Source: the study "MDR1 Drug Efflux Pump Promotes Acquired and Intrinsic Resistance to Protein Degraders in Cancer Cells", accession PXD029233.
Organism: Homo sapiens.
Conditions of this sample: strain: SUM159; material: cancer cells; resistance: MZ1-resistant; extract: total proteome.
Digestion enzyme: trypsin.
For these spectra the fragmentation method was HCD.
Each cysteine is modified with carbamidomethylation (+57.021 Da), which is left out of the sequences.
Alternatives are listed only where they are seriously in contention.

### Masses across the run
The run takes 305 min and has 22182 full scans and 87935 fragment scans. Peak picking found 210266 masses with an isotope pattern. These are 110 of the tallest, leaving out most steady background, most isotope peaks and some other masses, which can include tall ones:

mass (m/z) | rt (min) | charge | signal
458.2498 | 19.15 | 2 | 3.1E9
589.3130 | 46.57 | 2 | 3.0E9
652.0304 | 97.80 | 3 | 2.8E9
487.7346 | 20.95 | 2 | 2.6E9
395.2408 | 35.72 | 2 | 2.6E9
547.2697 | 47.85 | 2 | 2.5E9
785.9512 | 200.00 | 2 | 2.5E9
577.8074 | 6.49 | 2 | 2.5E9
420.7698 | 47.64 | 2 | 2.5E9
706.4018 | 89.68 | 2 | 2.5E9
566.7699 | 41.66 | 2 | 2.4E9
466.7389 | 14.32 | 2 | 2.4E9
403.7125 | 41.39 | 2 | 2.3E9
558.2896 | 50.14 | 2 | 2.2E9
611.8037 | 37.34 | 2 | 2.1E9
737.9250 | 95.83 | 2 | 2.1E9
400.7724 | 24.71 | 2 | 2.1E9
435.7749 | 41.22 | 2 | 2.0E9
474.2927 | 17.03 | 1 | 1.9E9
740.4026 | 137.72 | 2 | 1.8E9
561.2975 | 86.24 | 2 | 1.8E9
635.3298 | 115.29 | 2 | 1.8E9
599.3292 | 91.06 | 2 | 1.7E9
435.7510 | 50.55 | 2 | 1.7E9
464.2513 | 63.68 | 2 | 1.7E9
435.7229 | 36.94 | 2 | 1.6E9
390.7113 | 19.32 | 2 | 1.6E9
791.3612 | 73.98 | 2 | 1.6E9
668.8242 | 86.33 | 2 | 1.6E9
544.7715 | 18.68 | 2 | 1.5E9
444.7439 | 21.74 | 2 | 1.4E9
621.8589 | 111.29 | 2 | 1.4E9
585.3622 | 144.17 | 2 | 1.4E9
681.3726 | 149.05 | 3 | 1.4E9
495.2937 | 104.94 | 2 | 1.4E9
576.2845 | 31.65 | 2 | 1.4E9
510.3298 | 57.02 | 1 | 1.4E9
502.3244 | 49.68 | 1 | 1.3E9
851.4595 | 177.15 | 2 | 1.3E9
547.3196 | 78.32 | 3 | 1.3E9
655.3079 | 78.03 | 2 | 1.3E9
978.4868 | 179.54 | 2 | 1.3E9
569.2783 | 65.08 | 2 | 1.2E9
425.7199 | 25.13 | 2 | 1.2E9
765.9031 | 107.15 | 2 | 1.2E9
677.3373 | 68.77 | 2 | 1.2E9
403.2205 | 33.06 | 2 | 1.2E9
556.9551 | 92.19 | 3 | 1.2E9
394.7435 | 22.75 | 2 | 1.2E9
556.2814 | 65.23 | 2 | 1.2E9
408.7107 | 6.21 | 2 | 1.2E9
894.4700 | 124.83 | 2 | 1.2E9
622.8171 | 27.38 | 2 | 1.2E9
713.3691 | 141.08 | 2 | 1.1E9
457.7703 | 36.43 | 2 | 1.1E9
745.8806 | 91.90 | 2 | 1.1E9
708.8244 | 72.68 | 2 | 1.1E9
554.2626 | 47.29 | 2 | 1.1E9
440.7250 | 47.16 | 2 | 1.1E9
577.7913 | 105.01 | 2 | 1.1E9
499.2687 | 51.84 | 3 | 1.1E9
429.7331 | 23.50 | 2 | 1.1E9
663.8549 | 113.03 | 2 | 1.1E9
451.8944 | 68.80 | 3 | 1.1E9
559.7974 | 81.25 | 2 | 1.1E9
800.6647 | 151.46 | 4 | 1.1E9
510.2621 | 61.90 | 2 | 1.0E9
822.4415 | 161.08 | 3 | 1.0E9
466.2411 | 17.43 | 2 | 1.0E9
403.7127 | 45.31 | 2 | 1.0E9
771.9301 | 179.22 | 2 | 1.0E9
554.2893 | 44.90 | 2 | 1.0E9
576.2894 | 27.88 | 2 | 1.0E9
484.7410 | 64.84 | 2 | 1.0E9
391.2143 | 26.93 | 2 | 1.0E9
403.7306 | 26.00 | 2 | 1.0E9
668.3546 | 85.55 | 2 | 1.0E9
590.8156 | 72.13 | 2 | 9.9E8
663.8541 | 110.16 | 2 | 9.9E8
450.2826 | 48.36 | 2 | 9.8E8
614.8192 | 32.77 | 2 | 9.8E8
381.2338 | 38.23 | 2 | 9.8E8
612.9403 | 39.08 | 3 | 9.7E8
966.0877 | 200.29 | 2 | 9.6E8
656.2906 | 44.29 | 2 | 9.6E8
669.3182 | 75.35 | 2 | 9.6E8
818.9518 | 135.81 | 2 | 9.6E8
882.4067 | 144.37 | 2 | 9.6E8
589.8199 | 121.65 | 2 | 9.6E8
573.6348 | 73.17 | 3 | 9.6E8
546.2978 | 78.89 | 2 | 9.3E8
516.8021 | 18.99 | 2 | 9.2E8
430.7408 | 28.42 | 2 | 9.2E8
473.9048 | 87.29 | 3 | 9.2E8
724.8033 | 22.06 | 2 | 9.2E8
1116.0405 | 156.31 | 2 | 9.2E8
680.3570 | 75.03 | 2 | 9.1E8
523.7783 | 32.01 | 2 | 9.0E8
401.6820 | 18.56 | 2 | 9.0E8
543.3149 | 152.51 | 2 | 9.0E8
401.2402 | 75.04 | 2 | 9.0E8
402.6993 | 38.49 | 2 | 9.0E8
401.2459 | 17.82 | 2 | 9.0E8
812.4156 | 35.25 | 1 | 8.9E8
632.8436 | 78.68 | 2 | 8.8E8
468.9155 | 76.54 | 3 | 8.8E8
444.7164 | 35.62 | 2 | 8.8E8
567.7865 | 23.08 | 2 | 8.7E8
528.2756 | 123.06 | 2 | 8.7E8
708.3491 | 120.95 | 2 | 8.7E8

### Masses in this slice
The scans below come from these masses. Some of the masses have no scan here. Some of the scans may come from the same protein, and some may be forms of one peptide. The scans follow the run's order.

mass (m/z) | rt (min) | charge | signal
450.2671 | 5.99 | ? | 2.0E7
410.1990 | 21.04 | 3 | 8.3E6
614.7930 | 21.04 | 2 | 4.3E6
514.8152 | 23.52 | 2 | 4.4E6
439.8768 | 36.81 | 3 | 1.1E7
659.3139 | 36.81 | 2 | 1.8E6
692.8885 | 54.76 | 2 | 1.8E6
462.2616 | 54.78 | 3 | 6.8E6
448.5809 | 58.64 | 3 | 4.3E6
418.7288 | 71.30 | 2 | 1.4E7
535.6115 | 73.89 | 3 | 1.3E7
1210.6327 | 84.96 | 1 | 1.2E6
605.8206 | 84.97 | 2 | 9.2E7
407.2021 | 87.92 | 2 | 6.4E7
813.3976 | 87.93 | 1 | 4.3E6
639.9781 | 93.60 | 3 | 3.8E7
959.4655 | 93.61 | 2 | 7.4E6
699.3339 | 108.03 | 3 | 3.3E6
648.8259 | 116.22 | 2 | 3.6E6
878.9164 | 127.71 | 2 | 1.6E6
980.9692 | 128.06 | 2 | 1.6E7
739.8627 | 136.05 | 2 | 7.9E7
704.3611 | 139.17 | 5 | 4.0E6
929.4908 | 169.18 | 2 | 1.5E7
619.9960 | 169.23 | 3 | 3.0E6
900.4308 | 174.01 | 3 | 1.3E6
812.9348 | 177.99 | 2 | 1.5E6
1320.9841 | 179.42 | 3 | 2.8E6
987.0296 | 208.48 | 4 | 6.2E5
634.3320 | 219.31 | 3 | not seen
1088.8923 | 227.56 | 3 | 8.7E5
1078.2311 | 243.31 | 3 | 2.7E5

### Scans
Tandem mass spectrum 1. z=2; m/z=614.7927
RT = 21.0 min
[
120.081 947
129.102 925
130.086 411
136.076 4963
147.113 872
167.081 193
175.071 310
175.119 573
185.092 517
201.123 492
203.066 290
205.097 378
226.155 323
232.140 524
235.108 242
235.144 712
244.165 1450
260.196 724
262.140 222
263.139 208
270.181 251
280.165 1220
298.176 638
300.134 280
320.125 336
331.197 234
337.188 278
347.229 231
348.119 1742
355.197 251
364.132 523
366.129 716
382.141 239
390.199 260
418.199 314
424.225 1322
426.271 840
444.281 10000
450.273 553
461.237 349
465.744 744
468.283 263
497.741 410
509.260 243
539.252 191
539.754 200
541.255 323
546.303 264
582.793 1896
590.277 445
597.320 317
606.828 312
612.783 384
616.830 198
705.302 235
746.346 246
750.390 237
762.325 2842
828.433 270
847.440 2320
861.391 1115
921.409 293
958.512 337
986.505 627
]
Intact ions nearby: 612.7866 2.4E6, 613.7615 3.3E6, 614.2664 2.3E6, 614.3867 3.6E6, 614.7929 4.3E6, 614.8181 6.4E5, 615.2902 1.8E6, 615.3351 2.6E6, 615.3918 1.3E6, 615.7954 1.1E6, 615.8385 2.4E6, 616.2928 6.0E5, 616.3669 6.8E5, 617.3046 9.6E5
Matches:
1. FSM[+15.9949]PGFKGEGR, probability 99%
Assignments: 120.081 -> immonium F, 175.119 -> y1, 232.140 -> y2, 235.108 -> b2, 364.132 -> b3-H2O, 382.141 -> b3, 418.199 -> y4, 424.225 -> y8++, 465.744 -> y9-CH4SO++, 497.741 -> y9++, 509.260 -> y10-CH4SO++, 541.255 -> y10++, 546.303 -> y5, 582.793 -> precursor-CH4SO++, 750.390 -> y7, 847.440 -> y8

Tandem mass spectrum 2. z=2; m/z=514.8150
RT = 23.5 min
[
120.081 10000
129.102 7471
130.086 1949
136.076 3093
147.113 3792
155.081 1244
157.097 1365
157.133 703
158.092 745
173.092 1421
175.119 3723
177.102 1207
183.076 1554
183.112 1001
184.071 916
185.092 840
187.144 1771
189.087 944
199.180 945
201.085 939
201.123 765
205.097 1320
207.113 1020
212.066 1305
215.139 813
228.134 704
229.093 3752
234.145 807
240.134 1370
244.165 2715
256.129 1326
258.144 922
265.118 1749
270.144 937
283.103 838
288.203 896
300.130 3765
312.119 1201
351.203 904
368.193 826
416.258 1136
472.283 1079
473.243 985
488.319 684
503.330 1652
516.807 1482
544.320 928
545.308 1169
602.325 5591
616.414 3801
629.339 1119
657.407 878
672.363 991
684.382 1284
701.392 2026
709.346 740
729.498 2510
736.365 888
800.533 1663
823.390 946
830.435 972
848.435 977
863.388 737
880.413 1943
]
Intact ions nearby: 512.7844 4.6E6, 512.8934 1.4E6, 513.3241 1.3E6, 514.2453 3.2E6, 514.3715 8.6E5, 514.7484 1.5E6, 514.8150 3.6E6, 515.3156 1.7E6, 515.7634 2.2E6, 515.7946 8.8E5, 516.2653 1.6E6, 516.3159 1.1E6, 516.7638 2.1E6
Matches:
1. NNAIISLRK, probability 99%
Assignments: 129.102 -> y1-H2O, 130.086 -> y1-NH3, 147.113 -> y1, 212.066 -> b2-NH3, 229.093 -> b2, 283.103 -> b3-NH3, 300.130 -> b3, 503.330 -> y4, 616.414 -> y5, 729.498 -> y6, 800.533 -> y7
Likely also present: EAEVGELQR, 2+, precursor 515.76. Ions: 175.119 -> y1, 201.085 -> b2, 416.258 -> y3, 602.325 -> y5, 701.392 -> y6, 830.435 -> y7

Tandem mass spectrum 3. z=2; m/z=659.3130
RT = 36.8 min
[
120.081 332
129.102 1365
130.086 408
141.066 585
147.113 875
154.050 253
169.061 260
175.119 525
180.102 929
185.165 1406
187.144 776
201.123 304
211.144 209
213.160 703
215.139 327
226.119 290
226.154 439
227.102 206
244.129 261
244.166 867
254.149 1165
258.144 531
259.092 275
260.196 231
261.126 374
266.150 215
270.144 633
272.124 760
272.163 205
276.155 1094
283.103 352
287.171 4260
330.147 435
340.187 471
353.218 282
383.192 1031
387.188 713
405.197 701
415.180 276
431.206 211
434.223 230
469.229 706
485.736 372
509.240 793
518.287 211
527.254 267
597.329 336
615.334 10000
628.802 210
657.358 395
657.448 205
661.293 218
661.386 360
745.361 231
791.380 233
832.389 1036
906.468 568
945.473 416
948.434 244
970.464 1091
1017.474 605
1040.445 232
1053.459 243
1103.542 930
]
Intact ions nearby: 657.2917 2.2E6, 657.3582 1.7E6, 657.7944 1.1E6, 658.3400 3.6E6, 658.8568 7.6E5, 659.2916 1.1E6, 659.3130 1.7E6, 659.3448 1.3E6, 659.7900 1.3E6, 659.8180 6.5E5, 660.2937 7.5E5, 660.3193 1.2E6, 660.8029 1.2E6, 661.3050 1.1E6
Matches:
1. ISM[+15.9949]PDVDLHM[+15.9949]K, probability 90%
Assignments: 129.102 -> y1-H2O, 130.086 -> y1-NH3, 147.113 -> y1, 201.123 -> b2, 330.147 -> b3-H2O, 431.206 -> y3, 485.736 -> y8++, 906.468 -> y8-CH4SO, 970.464 -> y8

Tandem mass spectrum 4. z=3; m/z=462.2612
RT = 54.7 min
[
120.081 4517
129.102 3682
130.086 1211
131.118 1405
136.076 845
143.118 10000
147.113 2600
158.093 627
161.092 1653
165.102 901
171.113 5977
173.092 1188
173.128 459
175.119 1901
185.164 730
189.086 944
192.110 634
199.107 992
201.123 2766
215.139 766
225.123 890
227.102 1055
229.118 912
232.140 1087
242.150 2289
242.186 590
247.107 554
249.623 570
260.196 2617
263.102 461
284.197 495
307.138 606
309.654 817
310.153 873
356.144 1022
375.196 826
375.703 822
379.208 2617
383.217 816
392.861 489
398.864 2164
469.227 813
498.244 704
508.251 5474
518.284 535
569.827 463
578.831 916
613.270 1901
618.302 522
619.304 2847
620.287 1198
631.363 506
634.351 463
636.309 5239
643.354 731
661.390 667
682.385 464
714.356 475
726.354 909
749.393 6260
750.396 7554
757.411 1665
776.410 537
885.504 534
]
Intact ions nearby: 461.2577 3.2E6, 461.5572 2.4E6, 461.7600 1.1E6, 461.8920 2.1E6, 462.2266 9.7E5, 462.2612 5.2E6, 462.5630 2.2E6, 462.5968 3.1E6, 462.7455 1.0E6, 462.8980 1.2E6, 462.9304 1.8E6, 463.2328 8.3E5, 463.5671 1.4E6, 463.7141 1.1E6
Matches:
1. VEGTLKGPEVDLK, probability 99%
Assignments: 129.102 -> y1-H2O, 130.086 -> y1-NH3, 147.113 -> y1, 201.123 -> a2, 229.118 -> b2, 242.186 -> y2-H2O, 260.196 -> y2, 379.208 -> y7++, 569.827 -> y11-H2O++, 578.831 -> y11++, 634.351 -> y12-H2O++, 643.354 -> y12++, 757.411 -> y7, 885.504 -> y8

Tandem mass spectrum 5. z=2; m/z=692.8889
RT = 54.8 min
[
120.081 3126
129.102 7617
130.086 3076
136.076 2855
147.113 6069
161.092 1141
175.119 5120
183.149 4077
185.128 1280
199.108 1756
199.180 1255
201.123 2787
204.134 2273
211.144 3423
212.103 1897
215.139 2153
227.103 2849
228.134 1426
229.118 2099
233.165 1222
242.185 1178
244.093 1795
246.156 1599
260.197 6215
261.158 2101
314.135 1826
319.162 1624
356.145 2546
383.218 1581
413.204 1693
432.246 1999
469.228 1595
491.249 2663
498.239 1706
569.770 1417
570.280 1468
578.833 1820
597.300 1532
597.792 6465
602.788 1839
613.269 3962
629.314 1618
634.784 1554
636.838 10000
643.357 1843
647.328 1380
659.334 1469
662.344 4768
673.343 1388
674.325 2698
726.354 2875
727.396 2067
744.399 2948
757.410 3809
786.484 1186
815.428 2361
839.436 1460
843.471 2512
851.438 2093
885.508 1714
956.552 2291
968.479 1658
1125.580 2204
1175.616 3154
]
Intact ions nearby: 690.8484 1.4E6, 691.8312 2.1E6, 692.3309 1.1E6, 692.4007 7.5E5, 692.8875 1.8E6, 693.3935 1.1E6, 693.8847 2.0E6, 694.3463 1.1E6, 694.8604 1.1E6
Same neutral mass as scan 4, in a different charge state and at about the same time. Recurring here: scan 4's b2, y1, y2, y7, y8, y11++ and y12++.
Matches:
1. VEGTLKGPEVDLK, probability 99%
Assignments: 129.102 -> y1-H2O, 130.086 -> y1-NH3, 147.113 -> y1, 201.123 -> a2, 229.118 -> b2, 242.185 -> y2-H2O, 260.197 -> y2, 578.833 -> y11++, 643.357 -> y12++, 757.410 -> y7, 885.508 -> y8, 1125.580 -> b11

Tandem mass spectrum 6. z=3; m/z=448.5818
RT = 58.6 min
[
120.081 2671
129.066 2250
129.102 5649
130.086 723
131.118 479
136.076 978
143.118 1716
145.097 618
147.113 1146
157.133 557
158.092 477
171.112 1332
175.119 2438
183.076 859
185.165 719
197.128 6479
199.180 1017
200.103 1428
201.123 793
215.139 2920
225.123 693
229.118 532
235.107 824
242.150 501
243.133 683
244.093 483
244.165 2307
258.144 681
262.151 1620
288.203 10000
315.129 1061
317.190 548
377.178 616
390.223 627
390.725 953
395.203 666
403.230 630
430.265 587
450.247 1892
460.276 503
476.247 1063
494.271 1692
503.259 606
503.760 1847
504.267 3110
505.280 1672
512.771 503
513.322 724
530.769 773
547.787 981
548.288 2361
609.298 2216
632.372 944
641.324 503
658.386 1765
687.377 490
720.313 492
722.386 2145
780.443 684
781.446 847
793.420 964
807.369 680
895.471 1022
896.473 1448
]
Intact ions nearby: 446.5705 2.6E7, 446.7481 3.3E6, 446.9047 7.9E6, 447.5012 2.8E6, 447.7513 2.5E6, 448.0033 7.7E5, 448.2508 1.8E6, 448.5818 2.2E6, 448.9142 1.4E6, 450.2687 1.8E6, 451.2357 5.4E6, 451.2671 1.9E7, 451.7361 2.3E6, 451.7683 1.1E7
Matches:
1. VKM[+15.9949]PDVDISVPK, probability 65%
2. another sequence or form, probability 35%
Assignments: 129.102 -> y1-H2O, 130.086 -> y1-NH3, 147.113 -> y1, 244.165 -> y2, 430.265 -> y4, 658.386 -> y6

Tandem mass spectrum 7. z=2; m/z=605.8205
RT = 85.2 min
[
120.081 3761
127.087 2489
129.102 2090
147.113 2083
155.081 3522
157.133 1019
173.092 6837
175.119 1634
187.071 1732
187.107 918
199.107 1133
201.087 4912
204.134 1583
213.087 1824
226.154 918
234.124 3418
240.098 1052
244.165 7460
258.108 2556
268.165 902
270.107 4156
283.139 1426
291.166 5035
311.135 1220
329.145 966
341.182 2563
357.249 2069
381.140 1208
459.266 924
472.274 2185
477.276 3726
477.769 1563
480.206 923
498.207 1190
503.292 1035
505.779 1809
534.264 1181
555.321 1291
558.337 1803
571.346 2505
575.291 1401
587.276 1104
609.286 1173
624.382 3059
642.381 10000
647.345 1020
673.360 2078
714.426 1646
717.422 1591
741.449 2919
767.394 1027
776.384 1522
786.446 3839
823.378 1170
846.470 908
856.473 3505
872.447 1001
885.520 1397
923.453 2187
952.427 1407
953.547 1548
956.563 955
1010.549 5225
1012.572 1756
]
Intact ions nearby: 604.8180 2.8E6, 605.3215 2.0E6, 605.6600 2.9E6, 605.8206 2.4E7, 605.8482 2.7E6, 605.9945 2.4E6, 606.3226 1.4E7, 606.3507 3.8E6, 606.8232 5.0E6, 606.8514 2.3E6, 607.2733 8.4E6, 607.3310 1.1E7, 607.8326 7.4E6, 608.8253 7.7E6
Matches:
1. AEGPDVAVDLPK, probability 99%
Assignments: 127.087 -> internal-GP-CO, 129.102 -> y1-H2O, 147.113 -> y1, 155.081 -> internal-GP, 173.092 -> a2, 187.071 -> internal-EG, 201.087 -> b2, 213.087 -> internal-PD, 226.154 -> y2-H2O, 240.098 -> b3-H2O, 244.165 -> y2, 258.108 -> b3, 270.107 -> internal-GPD, 357.249 -> y3, 472.274 -> y4, 505.779 -> y10++, 571.346 -> y5, 642.381 -> y6, 741.449 -> y7, 856.473 -> y8, 1010.549 -> y10

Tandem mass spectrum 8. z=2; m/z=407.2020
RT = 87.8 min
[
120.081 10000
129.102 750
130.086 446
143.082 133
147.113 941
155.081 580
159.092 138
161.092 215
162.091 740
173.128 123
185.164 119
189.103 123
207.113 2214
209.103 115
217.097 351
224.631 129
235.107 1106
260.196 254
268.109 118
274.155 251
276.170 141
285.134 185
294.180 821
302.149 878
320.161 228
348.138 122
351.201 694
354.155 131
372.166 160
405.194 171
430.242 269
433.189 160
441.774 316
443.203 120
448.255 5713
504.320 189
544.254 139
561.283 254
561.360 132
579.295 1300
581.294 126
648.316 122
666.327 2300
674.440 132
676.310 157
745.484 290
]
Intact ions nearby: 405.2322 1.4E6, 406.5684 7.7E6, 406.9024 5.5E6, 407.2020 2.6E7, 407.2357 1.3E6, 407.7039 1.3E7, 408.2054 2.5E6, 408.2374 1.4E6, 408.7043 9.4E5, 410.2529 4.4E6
Matches:
1. FSMPGFK, probability 99%
Assignments: 120.081 -> immonium F, 129.102 -> y1-H2O, 130.086 -> y1-NH3, 147.113 -> y1, 155.081 -> internal-PG, 207.113 -> a2, 217.097 -> b2-H2O, 224.631 -> y4++, 235.107 -> b2, 276.170 -> y2-H2O, 294.180 -> y2, 302.149 -> internal-PGF, 348.138 -> b3-H2O, 351.201 -> y3, 430.242 -> y4-H2O, 433.189 -> internal-MPGF, 448.255 -> y4, 579.295 -> y5, 648.316 -> y6-H2O, 666.327 -> y6

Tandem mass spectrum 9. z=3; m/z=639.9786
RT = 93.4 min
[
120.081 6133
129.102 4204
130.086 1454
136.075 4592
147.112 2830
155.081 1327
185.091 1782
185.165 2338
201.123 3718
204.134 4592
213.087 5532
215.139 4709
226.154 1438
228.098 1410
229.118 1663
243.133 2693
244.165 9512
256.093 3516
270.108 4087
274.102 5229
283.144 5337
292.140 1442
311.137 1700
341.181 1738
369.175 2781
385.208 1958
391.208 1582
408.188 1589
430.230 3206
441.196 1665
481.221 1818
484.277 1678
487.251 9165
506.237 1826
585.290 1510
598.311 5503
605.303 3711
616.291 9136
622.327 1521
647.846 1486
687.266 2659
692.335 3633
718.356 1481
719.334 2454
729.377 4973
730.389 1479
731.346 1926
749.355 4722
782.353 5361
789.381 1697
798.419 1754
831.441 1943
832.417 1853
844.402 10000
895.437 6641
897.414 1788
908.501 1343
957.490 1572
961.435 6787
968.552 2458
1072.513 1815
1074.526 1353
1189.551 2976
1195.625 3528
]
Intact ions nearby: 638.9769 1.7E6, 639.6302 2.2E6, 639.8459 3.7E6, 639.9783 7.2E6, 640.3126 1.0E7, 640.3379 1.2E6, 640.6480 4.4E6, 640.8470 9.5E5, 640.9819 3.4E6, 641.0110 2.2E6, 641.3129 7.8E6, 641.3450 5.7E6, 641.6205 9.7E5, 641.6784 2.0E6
Matches:
1. GPHVDVSGPDIDIEGPEGK, probability 99%
Assignments: 129.102 -> y1-H2O, 130.086 -> y1-NH3, 147.112 -> y1, 155.081 -> b2, 204.134 -> y2, 270.108 -> internal-GPD, 292.140 -> b3, 341.181 -> internal-VSGP, 391.208 -> b4, 430.230 -> y4, 441.196 -> internal-PDID, 481.221 -> b10++, 487.251 -> y5, 506.237 -> b5, 585.290 -> y11++, 605.303 -> b6, 616.291 -> y6, 692.335 -> b7, 729.377 -> y7, 731.346 -> b8-H2O, 749.355 -> b8, 844.402 -> y8, 957.490 -> y9, 961.435 -> b10, 1072.513 -> y10, 1074.526 -> b11, 1189.551 -> b12

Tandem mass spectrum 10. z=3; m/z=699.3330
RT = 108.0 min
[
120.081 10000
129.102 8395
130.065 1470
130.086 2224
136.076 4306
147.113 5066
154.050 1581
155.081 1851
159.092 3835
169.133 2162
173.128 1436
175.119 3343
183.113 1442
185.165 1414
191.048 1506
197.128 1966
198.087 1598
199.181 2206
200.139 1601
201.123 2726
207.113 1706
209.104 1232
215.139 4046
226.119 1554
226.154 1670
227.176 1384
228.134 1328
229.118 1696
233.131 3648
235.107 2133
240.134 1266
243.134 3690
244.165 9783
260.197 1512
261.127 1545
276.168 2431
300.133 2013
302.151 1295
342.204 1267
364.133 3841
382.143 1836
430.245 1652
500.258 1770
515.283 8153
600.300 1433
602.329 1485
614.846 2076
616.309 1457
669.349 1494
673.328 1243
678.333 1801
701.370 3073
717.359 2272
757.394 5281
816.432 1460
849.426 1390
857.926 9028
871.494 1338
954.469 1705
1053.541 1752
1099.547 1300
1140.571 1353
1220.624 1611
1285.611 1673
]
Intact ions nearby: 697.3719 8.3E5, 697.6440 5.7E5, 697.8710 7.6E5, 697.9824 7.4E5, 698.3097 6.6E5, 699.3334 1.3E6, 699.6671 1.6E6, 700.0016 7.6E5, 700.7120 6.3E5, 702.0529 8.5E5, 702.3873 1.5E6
Matches:
1. FSM[+15.9949]PGFKGEGPEVDMNLPK, probability 99%
Assignments: 120.081 -> immonium F, 129.102 -> y1-H2O, 130.086 -> y1-NH3, 147.113 -> y1, 207.113 -> a2, 226.154 -> y2-H2O, 235.107 -> b2, 244.165 -> y2, 302.151 -> internal-PGF, 364.133 -> b3-H2O, 382.143 -> b3, 430.245 -> internal-PGFK, 602.329 -> y5, 616.309 -> internal-PGFKGE, 717.359 -> y6, 816.432 -> y7, 857.926 -> y16++, 1099.547 -> y10, 1285.611 -> y12

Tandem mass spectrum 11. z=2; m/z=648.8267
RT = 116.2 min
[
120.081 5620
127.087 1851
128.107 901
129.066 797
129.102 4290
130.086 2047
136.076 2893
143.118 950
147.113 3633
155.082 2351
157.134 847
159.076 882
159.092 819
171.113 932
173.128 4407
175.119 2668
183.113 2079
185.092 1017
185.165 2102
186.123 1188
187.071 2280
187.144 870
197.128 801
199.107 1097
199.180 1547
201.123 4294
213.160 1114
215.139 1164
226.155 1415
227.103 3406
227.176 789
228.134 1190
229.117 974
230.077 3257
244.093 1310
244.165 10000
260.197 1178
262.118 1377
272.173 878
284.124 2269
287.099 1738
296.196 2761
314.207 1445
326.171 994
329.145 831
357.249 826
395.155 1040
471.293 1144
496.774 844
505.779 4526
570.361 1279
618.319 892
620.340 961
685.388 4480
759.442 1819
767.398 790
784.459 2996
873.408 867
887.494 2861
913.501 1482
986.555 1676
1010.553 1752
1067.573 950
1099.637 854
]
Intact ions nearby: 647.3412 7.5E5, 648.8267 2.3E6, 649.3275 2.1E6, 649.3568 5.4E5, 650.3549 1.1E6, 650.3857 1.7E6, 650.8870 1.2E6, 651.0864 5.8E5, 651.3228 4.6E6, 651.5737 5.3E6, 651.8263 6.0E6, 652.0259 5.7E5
Matches:
1. [+43.0058]-GEGPEVDVNLPK, probability 85%
2. another sequence or form, probability 15%
Assignments: 129.102 -> y1-H2O, 130.086 -> y1-NH3, 147.113 -> y1, 226.155 -> y2-H2O, 230.077 -> b2, 244.165 -> y2, 284.124 -> internal-EGP, 287.099 -> b3, 326.171 -> internal-PEV, 329.145 -> internal-DVN, 357.249 -> y3, 471.293 -> y4, 496.774 -> y9-H2O++, 505.779 -> y9++, 570.361 -> y5, 685.388 -> y6, 784.459 -> y7, 913.501 -> y8, 1010.553 -> y9, 1067.573 -> y10

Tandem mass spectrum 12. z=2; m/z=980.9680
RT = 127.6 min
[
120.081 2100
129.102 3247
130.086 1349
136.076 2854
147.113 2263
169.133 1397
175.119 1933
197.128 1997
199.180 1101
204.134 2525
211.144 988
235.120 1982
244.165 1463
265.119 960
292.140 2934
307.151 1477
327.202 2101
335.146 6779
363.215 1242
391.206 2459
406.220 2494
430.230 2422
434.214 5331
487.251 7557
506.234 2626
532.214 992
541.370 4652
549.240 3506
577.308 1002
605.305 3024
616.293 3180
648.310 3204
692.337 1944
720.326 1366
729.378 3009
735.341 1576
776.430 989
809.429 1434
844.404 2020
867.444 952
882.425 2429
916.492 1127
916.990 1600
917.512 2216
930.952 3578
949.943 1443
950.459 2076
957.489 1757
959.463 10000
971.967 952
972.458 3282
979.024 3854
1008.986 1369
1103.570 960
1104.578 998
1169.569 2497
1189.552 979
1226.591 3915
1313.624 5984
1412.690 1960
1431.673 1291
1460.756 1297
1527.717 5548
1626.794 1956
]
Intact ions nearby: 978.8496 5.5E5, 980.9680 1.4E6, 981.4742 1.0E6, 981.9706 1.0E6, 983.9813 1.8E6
Relative to scan 9, this peptide measures about 43.01 Da heavier. Shared peaks include scan 9's y1, y2, y4, y5, y6, y7, y8 and y9. Moved by the same mass: scan 9's b3 to 335.146, b4 to 434.214, b5 to 549.240, b6 to 648.310, b7 to 735.341.
Matches:
1. [+43.0058]-GPHVDVSGPDIDIEGPEGK, probability 90%
Assignments: 129.102 -> y1-H2O, 130.086 -> y1-NH3, 147.113 -> y1, 204.134 -> y2, 235.120 -> internal-PH, 307.151 -> a3, 335.146 -> b3, 406.220 -> a4, 430.230 -> y4, 434.214 -> b4, 487.251 -> y5, 549.240 -> b5, 616.293 -> y6, 648.310 -> b6, 729.378 -> y7, 735.341 -> b7, 844.404 -> y8, 882.425 -> y17++, 930.952 -> y18++, 957.489 -> y9, 971.967 -> precursor-H2O++, 972.458 -> precursor-NH3++, 1169.569 -> y11, 1226.591 -> y12, 1313.624 -> y13, 1412.690 -> y14, 1527.717 -> y15, 1626.794 -> y16

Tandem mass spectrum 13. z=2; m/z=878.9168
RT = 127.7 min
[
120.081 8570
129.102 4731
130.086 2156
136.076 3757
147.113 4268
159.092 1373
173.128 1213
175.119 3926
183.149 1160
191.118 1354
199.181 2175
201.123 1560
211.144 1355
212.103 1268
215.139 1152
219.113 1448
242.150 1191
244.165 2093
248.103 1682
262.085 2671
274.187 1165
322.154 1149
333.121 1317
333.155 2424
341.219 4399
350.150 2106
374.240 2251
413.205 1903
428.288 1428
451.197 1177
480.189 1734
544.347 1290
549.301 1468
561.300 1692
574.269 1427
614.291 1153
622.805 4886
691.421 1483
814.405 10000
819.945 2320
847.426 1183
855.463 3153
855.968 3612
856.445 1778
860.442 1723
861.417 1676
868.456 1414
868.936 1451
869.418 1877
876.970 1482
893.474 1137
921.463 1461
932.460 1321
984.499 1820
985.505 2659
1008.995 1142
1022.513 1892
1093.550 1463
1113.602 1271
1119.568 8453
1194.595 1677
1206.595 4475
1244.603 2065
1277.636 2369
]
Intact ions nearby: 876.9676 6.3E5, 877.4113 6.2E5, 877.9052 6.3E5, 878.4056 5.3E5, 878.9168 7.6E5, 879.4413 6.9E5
Matches:
1. AFNM[+15.9949]ASPESDFGINLK, probability 99%
Assignments: 120.081 -> immonium F, 129.102 -> y1-H2O, 130.086 -> y1-NH3, 147.113 -> y1, 191.118 -> a2, 219.113 -> b2, 333.121 -> internal-NM[+15.9949]A, 333.155 -> b3, 341.219 -> internal-INL, 374.240 -> y3, 480.189 -> b4, 544.347 -> y5, 893.474 -> y8, 1022.513 -> y9, 1119.568 -> y10, 1206.595 -> y11, 1277.636 -> y12

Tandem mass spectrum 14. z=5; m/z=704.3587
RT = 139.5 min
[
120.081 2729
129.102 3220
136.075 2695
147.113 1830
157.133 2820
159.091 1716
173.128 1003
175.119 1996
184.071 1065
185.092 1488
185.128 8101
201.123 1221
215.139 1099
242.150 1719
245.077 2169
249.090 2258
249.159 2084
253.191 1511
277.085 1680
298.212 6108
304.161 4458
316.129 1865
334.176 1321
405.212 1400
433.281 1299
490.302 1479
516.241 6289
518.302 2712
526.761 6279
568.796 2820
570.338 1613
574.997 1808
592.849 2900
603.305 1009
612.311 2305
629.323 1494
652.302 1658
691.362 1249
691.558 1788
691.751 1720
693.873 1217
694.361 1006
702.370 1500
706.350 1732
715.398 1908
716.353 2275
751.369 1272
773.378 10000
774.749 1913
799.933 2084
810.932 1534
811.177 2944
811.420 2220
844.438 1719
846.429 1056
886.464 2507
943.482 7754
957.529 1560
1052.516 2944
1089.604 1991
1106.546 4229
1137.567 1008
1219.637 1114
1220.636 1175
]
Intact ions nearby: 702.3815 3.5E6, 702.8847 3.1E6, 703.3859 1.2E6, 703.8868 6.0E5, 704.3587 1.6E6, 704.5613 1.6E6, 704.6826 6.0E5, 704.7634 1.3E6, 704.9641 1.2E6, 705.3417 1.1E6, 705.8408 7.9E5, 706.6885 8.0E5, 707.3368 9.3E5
Matches:
1. M[+15.9949]EGGGAEVHAQLPSLEGDLRGPDVKLEGPDVSLK isolated at M+1, probability 55%
2. M[+15.9949]EGGGAEVHAQ[+0.9840]LPSLEGDLRGPDVKLEGPDVSLK, probability 5%
3. another sequence or form, probability 40%
Either deamidation, or the instrument picked a heavier isotope.
Assignments for the leading candidate: 129.102 -> y1-H2O, 147.113 -> y1, 215.139 -> y4-NH3++, 249.090 -> a2, 277.085 -> b2, 574.997 -> y16+++, 592.849 -> y11++, 691.362 -> precursor-CH4SO^5, 691.558 -> precursor-CH4SO^5 isotope, 715.398 -> y7, 844.438 -> y8, 957.529 -> y9

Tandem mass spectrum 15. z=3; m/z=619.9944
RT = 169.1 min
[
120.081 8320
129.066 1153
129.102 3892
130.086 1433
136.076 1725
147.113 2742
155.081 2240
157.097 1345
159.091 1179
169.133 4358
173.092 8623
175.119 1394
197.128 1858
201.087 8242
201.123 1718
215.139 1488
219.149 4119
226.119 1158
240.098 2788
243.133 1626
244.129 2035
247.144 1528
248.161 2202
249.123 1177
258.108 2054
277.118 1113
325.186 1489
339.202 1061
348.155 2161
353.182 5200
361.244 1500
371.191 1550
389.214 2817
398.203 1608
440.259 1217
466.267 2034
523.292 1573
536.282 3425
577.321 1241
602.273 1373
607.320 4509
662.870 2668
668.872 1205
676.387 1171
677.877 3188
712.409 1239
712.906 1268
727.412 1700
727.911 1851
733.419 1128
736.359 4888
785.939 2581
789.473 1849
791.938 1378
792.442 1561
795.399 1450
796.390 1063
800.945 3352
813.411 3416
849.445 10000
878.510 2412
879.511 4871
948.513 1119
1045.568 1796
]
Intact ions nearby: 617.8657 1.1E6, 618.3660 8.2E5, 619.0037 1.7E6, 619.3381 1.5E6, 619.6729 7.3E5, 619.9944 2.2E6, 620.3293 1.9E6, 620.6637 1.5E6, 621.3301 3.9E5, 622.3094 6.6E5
Matches:
1. EQLLQSNPVLEAFGNAK, probability 99%
Assignments: 120.081 -> immonium F, 129.102 -> y1-H2O, 130.086 -> y1-NH3, 147.113 -> y1, 169.133 -> internal-PV-CO, 173.092 -> internal-EA-CO, 197.128 -> internal-PV, 201.087 -> internal-EA, 201.123 -> y2-NH3, 215.139 -> internal-LE-CO, 240.098 -> b2-H2O, 243.133 -> internal-LE, 258.108 -> b2, 348.155 -> internal-EAF, 353.182 -> b3-H2O, 371.191 -> b3, 389.214 -> y4, 398.203 -> internal-SNPV, 466.267 -> b4-H2O, 523.292 -> y10++, 536.282 -> y5, 607.320 -> y6, 736.359 -> y7, 791.938 -> y15-H2O++, 792.442 -> y15-H2O++ isotope, 795.399 -> b7-H2O, 796.390 -> b7-NH3, 800.945 -> y15++, 813.411 -> b7, 849.445 -> y8, 948.513 -> y9, 1045.568 -> y10

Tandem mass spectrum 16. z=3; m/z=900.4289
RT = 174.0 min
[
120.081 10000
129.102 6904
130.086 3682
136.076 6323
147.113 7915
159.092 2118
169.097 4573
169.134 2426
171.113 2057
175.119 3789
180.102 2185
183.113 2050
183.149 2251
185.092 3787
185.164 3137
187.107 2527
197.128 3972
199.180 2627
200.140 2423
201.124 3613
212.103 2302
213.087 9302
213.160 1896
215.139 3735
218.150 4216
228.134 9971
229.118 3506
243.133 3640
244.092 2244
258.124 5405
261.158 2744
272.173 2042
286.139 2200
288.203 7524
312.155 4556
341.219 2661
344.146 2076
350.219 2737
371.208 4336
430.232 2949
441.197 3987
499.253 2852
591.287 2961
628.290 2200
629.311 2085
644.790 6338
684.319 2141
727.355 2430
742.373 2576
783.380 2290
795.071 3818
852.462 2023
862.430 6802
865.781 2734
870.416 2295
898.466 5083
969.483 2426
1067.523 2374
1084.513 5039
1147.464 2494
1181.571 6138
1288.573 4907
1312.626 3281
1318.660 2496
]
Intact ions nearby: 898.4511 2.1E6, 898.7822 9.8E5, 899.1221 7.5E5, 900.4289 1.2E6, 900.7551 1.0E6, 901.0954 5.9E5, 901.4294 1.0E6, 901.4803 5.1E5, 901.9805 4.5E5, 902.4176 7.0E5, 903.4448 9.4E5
Matches:
1. LEGDLTGPSVDVEVP[+15.9949]DVELECPDAK, probability 35%
2. another sequence or form, probability 65%
Assignments: 129.102 -> y1-H2O, 130.086 -> y1-NH3, 147.113 -> y1, 200.140 -> y2-H2O, 201.124 -> y2-NH3, 215.139 -> a2, 218.150 -> y2, 243.133 -> b2, 286.139 -> internal-GDL, 344.146 -> internal-DVE, 430.232 -> y4, 629.311 -> b6, 644.790 -> y11++, 783.380 -> b8, 870.416 -> b9, 969.483 -> b10, 1084.513 -> b11, 1288.573 -> y11, 1312.626 -> b13

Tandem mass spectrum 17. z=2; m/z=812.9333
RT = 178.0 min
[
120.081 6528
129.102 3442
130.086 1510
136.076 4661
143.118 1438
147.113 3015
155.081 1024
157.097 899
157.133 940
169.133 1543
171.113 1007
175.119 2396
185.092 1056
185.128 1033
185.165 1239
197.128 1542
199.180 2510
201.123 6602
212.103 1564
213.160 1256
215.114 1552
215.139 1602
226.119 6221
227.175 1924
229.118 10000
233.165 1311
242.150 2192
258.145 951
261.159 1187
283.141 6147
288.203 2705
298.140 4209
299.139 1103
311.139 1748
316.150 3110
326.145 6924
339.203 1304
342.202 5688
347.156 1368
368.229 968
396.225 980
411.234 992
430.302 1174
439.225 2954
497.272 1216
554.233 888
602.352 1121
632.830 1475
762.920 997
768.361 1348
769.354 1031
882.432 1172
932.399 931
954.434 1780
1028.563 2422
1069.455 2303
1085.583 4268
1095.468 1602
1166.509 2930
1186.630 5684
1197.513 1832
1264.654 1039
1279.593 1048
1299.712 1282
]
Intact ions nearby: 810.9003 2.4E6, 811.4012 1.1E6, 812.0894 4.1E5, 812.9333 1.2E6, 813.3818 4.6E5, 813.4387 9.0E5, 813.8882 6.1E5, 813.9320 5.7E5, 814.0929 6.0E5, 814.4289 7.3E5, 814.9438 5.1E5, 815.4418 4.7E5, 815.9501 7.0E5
Matches:
1. [+43.0058]-GPQITGPSLEGDLGLK, probability 85%
2. another sequence or form, probability 15%
Assignments: 129.102 -> y1-H2O, 130.086 -> y1-NH3, 147.113 -> y1, 326.145 -> b3, 339.203 -> internal-PQI, 411.234 -> a4, 430.302 -> y4, 439.225 -> b4, 497.272 -> internal-PQITG, 602.352 -> y6, 762.920 -> y15++, 1028.563 -> y10, 1085.583 -> y11, 1186.630 -> y12, 1299.712 -> y13

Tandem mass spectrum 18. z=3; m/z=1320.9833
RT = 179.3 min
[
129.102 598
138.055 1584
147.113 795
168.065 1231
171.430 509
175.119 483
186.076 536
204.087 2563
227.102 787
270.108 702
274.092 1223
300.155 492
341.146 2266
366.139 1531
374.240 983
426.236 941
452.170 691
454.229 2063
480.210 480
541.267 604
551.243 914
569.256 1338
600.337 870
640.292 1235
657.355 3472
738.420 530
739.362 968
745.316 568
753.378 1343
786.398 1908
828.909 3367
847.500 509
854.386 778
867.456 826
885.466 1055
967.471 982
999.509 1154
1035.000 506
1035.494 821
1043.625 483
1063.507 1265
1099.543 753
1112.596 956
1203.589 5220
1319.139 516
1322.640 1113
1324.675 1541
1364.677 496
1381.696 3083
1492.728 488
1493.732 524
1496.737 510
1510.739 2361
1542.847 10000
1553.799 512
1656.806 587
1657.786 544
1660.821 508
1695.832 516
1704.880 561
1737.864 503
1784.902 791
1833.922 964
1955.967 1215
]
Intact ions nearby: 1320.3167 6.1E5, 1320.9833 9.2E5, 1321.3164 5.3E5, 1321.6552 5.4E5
Matches:
1. AEGPDVAVDLPKGDINIEGPSM[+15.9949]NIEGPDLNVEGPEGGLK isolated at M+2, probability 98%
Assignments: 129.102 -> y1-H2O, 147.113 -> y1, 227.102 -> internal-PE, 270.108 -> internal-GPD, 300.155 -> internal-IEG, 341.146 -> internal-GPEG, 374.240 -> y4, 454.229 -> internal-PEGGL, 551.243 -> b6-H2O, 569.256 -> b6, 600.337 -> y6, 640.292 -> b7, 657.355 -> y7, 739.362 -> b8, 786.398 -> y8, 854.386 -> b9, 867.456 -> y9-H2O, 885.466 -> y9, 967.471 -> b10, 999.509 -> y10, 1035.000 -> y20++, 1035.494 -> y20++ isotope, 1063.507 -> y21++, 1112.596 -> y11, 1324.675 -> y13, 1364.677 -> b14, 1381.696 -> y14, 1492.728 -> y15-H2O, 1493.732 -> y15-H2O isotope, 1496.737 -> y29++, 1510.739 -> y15, 1695.832 -> y33++, 1704.880 -> b17, 1737.864 -> y17, 1833.922 -> b18

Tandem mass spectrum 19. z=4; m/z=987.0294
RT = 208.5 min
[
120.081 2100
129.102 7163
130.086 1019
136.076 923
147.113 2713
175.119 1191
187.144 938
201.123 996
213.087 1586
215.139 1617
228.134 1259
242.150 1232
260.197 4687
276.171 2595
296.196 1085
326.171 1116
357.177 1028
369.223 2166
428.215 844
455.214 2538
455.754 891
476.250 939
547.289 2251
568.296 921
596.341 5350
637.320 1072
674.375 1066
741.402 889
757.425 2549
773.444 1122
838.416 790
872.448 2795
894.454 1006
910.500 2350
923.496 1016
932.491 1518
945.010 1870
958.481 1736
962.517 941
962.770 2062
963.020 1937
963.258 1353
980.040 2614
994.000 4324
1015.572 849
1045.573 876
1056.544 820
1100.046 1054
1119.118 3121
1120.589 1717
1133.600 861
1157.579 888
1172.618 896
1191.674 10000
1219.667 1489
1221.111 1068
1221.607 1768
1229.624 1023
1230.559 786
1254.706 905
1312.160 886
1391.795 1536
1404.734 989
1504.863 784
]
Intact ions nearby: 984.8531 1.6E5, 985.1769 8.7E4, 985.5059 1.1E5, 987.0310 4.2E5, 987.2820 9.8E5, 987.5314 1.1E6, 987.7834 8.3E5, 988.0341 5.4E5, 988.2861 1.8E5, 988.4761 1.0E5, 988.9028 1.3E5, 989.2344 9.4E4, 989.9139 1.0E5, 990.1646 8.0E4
Matches:
1. FKAEAPLPS[+79.9663]PKLEGELQAPDLELSLPAIHVEGLDIK, probability 85%
2. another sequence or form, probability 15%
Assignments: 120.081 -> immonium F, 129.102 -> y1-H2O, 130.086 -> y1-NH3, 147.113 -> y1, 201.123 -> internal-LS, 213.087 -> internal-PD, 242.150 -> internal-LQ, 260.197 -> y2, 276.171 -> b2, 326.171 -> internal-PDL, 428.215 -> internal-GELQ, 455.214 -> internal-PDLE, 455.754 -> y8++, 476.250 -> b4, 547.289 -> b5, 568.296 -> internal-PDLEL, 596.341 -> y11++, 674.375 -> y6, 757.425 -> b7, 773.444 -> y7, 894.454 -> b16++, 910.500 -> y8, 923.496 -> b9-H3PO4, 945.010 -> b18-H3PO4++, 958.481 -> b17++, 980.040 -> y18++, 994.000 -> b18++, 1015.572 -> y19++, 1100.046 -> b20++, 1133.600 -> y31+++, 1191.674 -> y11, 1221.111 -> b22++, 1221.607 -> b22++ isotope, 1312.160 -> b24-H2O++, 1391.795 -> y13, 1504.863 -> y14

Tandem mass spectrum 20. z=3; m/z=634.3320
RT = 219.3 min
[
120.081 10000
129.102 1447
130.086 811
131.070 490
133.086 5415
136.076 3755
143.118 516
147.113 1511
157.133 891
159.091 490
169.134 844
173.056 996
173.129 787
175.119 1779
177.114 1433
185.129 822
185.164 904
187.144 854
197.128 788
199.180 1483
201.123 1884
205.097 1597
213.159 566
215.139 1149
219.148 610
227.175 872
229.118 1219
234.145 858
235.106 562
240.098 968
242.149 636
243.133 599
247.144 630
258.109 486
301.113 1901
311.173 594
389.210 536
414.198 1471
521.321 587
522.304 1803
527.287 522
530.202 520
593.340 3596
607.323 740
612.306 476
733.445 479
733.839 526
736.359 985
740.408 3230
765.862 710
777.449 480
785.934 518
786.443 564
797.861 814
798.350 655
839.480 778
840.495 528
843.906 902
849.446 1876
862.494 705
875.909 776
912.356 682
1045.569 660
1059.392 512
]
Against scan 15, this peptide measures about 43.01 Da heavier. Shared peaks include that scan's y1, y4, y6, y7, y8 and y10. Moved by the same mass: scan 15's b2 to 301.113, b3 to 414.198.
Matches:
1. [+43.0058]-EQLLQSNPVLEAFGNAK, probability 90%
Assignments: 120.081 -> immonium F, 129.102 -> y1-H2O, 130.086 -> y1-NH3, 147.113 -> y1, 173.056 -> b1, 201.123 -> y2-NH3, 301.113 -> b2, 311.173 -> internal-NPV, 389.210 -> y4, 414.198 -> b3, 527.287 -> b4, 607.323 -> y6, 736.359 -> y7, 849.446 -> y8, 1045.569 -> y10

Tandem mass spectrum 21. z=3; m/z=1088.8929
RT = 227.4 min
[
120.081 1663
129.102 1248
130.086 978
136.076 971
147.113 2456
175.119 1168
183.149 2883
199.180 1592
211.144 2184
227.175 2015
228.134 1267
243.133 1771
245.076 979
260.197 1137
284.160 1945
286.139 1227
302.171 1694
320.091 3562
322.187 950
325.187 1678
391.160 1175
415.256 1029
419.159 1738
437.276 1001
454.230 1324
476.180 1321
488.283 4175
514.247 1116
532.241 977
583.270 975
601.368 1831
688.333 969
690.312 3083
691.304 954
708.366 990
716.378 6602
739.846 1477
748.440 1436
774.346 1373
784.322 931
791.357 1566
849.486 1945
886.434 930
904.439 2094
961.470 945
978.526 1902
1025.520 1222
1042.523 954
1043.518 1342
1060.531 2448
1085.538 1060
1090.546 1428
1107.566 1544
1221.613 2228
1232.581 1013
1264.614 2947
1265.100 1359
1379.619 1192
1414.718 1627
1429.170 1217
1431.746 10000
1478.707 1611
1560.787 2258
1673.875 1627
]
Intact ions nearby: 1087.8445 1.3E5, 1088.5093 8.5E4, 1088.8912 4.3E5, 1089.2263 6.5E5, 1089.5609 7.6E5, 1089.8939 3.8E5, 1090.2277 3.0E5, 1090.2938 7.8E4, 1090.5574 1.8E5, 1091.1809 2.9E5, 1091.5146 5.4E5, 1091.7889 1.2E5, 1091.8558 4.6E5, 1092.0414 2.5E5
Matches:
1. TSLLDNM[+15.9949]IGVGDM[+15.9949]VLLEPLNEETFINNLK, probability 90%
Assignments: 120.081 -> immonium F, 129.102 -> y1-H2O, 130.086 -> y1-NH3, 147.113 -> y1, 183.149 -> internal-PL-CO, 199.180 -> internal-LL-CO, 211.144 -> internal-PL, 227.175 -> internal-LL, 228.134 -> internal-LN, 243.133 -> internal-LE, 260.197 -> y2, 284.160 -> b3-H2O, 302.171 -> b3, 320.091 -> internal-GDM[+15.9949], 325.187 -> internal-PLN, 415.256 -> b4, 419.159 -> internal-VGDM[+15.9949], 454.230 -> internal-EPLN, 488.283 -> y4, 583.270 -> internal-PLNEE, 601.368 -> y5, 716.378 -> y12++, 748.440 -> y6, 791.357 -> b7, 849.486 -> y7, 886.434 -> b8-H2O, 904.439 -> b8, 961.470 -> b9, 978.526 -> y8, 1042.523 -> b10-H2O, 1043.518 -> b10-NH3, 1060.531 -> b10, 1090.546 -> y9-NH3, 1107.566 -> y9, 1221.613 -> y10, 1232.581 -> b12, 1379.619 -> b13, 1414.718 -> y12-NH3, 1431.746 -> y12, 1560.787 -> y13, 1673.875 -> y14

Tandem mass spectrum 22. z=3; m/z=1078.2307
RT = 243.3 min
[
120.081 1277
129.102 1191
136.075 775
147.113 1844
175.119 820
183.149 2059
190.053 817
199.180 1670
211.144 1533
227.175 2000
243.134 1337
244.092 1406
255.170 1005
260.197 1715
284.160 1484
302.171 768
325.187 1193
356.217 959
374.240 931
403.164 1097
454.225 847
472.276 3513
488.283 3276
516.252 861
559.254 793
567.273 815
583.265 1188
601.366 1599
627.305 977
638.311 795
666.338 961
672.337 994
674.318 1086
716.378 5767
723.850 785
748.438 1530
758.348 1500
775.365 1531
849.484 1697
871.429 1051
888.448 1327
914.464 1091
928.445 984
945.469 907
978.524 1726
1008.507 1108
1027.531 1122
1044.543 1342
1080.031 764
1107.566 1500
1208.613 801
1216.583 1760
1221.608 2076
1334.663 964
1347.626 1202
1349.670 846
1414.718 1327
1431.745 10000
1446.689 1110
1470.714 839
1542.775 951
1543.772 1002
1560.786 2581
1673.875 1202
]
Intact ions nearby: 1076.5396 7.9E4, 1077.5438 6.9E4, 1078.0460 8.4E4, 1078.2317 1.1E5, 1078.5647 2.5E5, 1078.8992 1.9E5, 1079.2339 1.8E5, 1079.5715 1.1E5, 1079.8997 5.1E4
Relative to scan 21, the neutral mass is about 31.99 Da lighter. The peaks in common include scan 21's y7, y8, y9, y10, y12, y12++, y13 and y14. Shifted by that mass: scan 21's b13 to 1347.626.
Matches:
1. TSLLDNMIGVGDMVLLEPLNEETFINNLK, probability 90%
Assignments: 120.081 -> immonium F, 129.102 -> y1-H2O, 147.113 -> y1, 183.149 -> internal-PL-CO, 199.180 -> internal-LL-CO, 211.144 -> internal-PL, 227.175 -> internal-LL, 243.134 -> internal-LE, 244.092 -> internal-NE, 260.197 -> y2, 284.160 -> b3-H2O, 302.171 -> b3, 325.187 -> internal-PLN, 356.217 -> internal-LLE, 374.240 -> y3, 403.164 -> internal-VGDM, 454.225 -> internal-EPLN, 488.283 -> y4, 601.366 -> y5, 716.378 -> y12++, 748.438 -> y6, 775.365 -> b7, 849.484 -> y7, 871.429 -> b8-NH3, 888.448 -> b8, 928.445 -> b9-NH3, 945.469 -> b9, 978.524 -> y8, 1044.543 -> b10, 1107.566 -> y9, 1216.583 -> b12, 1221.608 -> y10, 1347.626 -> b13, 1414.718 -> y12-NH3, 1431.745 -> y12, 1446.689 -> b14, 1543.772 -> y13-NH3, 1560.786 -> y13, 1673.875 -> y14

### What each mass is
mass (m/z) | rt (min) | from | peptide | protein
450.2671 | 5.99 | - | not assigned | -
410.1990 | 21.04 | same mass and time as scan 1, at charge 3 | FSM[+15.9949]PGFKGEGR | AHNAK
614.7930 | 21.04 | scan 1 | FSM[+15.9949]PGFKGEGR | AHNAK
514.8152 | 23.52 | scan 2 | NNAIISLRK | SLC39A10
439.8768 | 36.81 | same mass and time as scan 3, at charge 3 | ISM[+15.9949]PDVDLHM[+15.9949]K | AHNAK
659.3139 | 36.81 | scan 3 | ISM[+15.9949]PDVDLHM[+15.9949]K | AHNAK
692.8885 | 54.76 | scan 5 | VEGTLKGPEVDLK | AHNAK
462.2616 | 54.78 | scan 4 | VEGTLKGPEVDLK | AHNAK
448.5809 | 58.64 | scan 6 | VKM[+15.9949]PDVDISVPK (uncertain) | AHNAK, if the peptide is right
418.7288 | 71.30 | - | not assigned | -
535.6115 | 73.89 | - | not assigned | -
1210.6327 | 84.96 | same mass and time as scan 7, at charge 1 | AEGPDVAVDLPK | AHNAK
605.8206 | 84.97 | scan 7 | AEGPDVAVDLPK | AHNAK
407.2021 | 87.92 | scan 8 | FSMPGFK | AHNAK
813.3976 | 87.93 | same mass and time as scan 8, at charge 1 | FSMPGFK | AHNAK
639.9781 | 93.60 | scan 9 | GPHVDVSGPDIDIEGPEGK | AHNAK
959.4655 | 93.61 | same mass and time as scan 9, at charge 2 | GPHVDVSGPDIDIEGPEGK | AHNAK
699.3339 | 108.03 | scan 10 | FSM[+15.9949]PGFKGEGPEVDMNLPK | AHNAK
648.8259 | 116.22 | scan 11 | [+43.0058]-GEGPEVDVNLPK | AHNAK
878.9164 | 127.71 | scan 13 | AFNM[+15.9949]ASPESDFGINLK | AHNAK
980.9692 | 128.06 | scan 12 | [+43.0058]-GPHVDVSGPDIDIEGPEGK | AHNAK
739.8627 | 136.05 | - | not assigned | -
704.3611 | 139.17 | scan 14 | M[+15.9949]EGGGAEVHAQLPSLEGDLRGPDVKLEGPDVSLK isolated at M+1 (uncertain) | AHNAK, if the peptide is right
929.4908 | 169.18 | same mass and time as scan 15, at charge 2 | EQLLQSNPVLEAFGNAK | MYO1B (or a close relative)
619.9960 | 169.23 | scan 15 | EQLLQSNPVLEAFGNAK | MYO1B (or a close relative)
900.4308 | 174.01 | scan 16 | LEGDLTGPSVDVEVP[+15.9949]DVELECPDAK (only a guess) | AHNAK, if the peptide is right
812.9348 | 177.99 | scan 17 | [+43.0058]-GPQITGPSLEGDLGLK | AHNAK
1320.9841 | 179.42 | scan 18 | AEGPDVAVDLPKGDINIEGPSM[+15.9949]NIEGPDLNVEGPEGGLK isolated at M+2 | AHNAK
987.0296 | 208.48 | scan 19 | FKAEAPLPS[+79.9663]PKLEGELQAPDLELSLPAIHVEGLDIK | AHNAK
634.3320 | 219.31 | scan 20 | [+43.0058]-EQLLQSNPVLEAFGNAK | MYO1B (or a close relative)
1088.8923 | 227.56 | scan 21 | TSLLDNM[+15.9949]IGVGDM[+15.9949]VLLEPLNEETFINNLK | MYO1B
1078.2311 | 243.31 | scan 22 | TSLLDNMIGVGDMVLLEPLNEETFINNLK | MYO1B

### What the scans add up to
- Scans 1, 3, 4, 5, 7, 8, 9, 10, 11, 12, 13, 17, 18 and 19: 12 peptides of Neuroblast differentiation-associated protein AHNAK (AHNAK, Q09666). These scans cover residues 372-387, 885-891, 946-956, 1141-1152, 1262-1272, 1518-1536, 2417-2435, 3489-3527, 4874-4886, 5102-5137 and 5547-5562 of its 5890 residues. Scans 6, 14 and 16 may belong here too.
- Scans 15, 20, 21 and 22: 2 peptides of Unconventional myosin-Ib (MYO1B, O43795). These scans cover residues 8-36 and 140-156 of its 1136 residues. 1 of the peptides could also come from a close relative.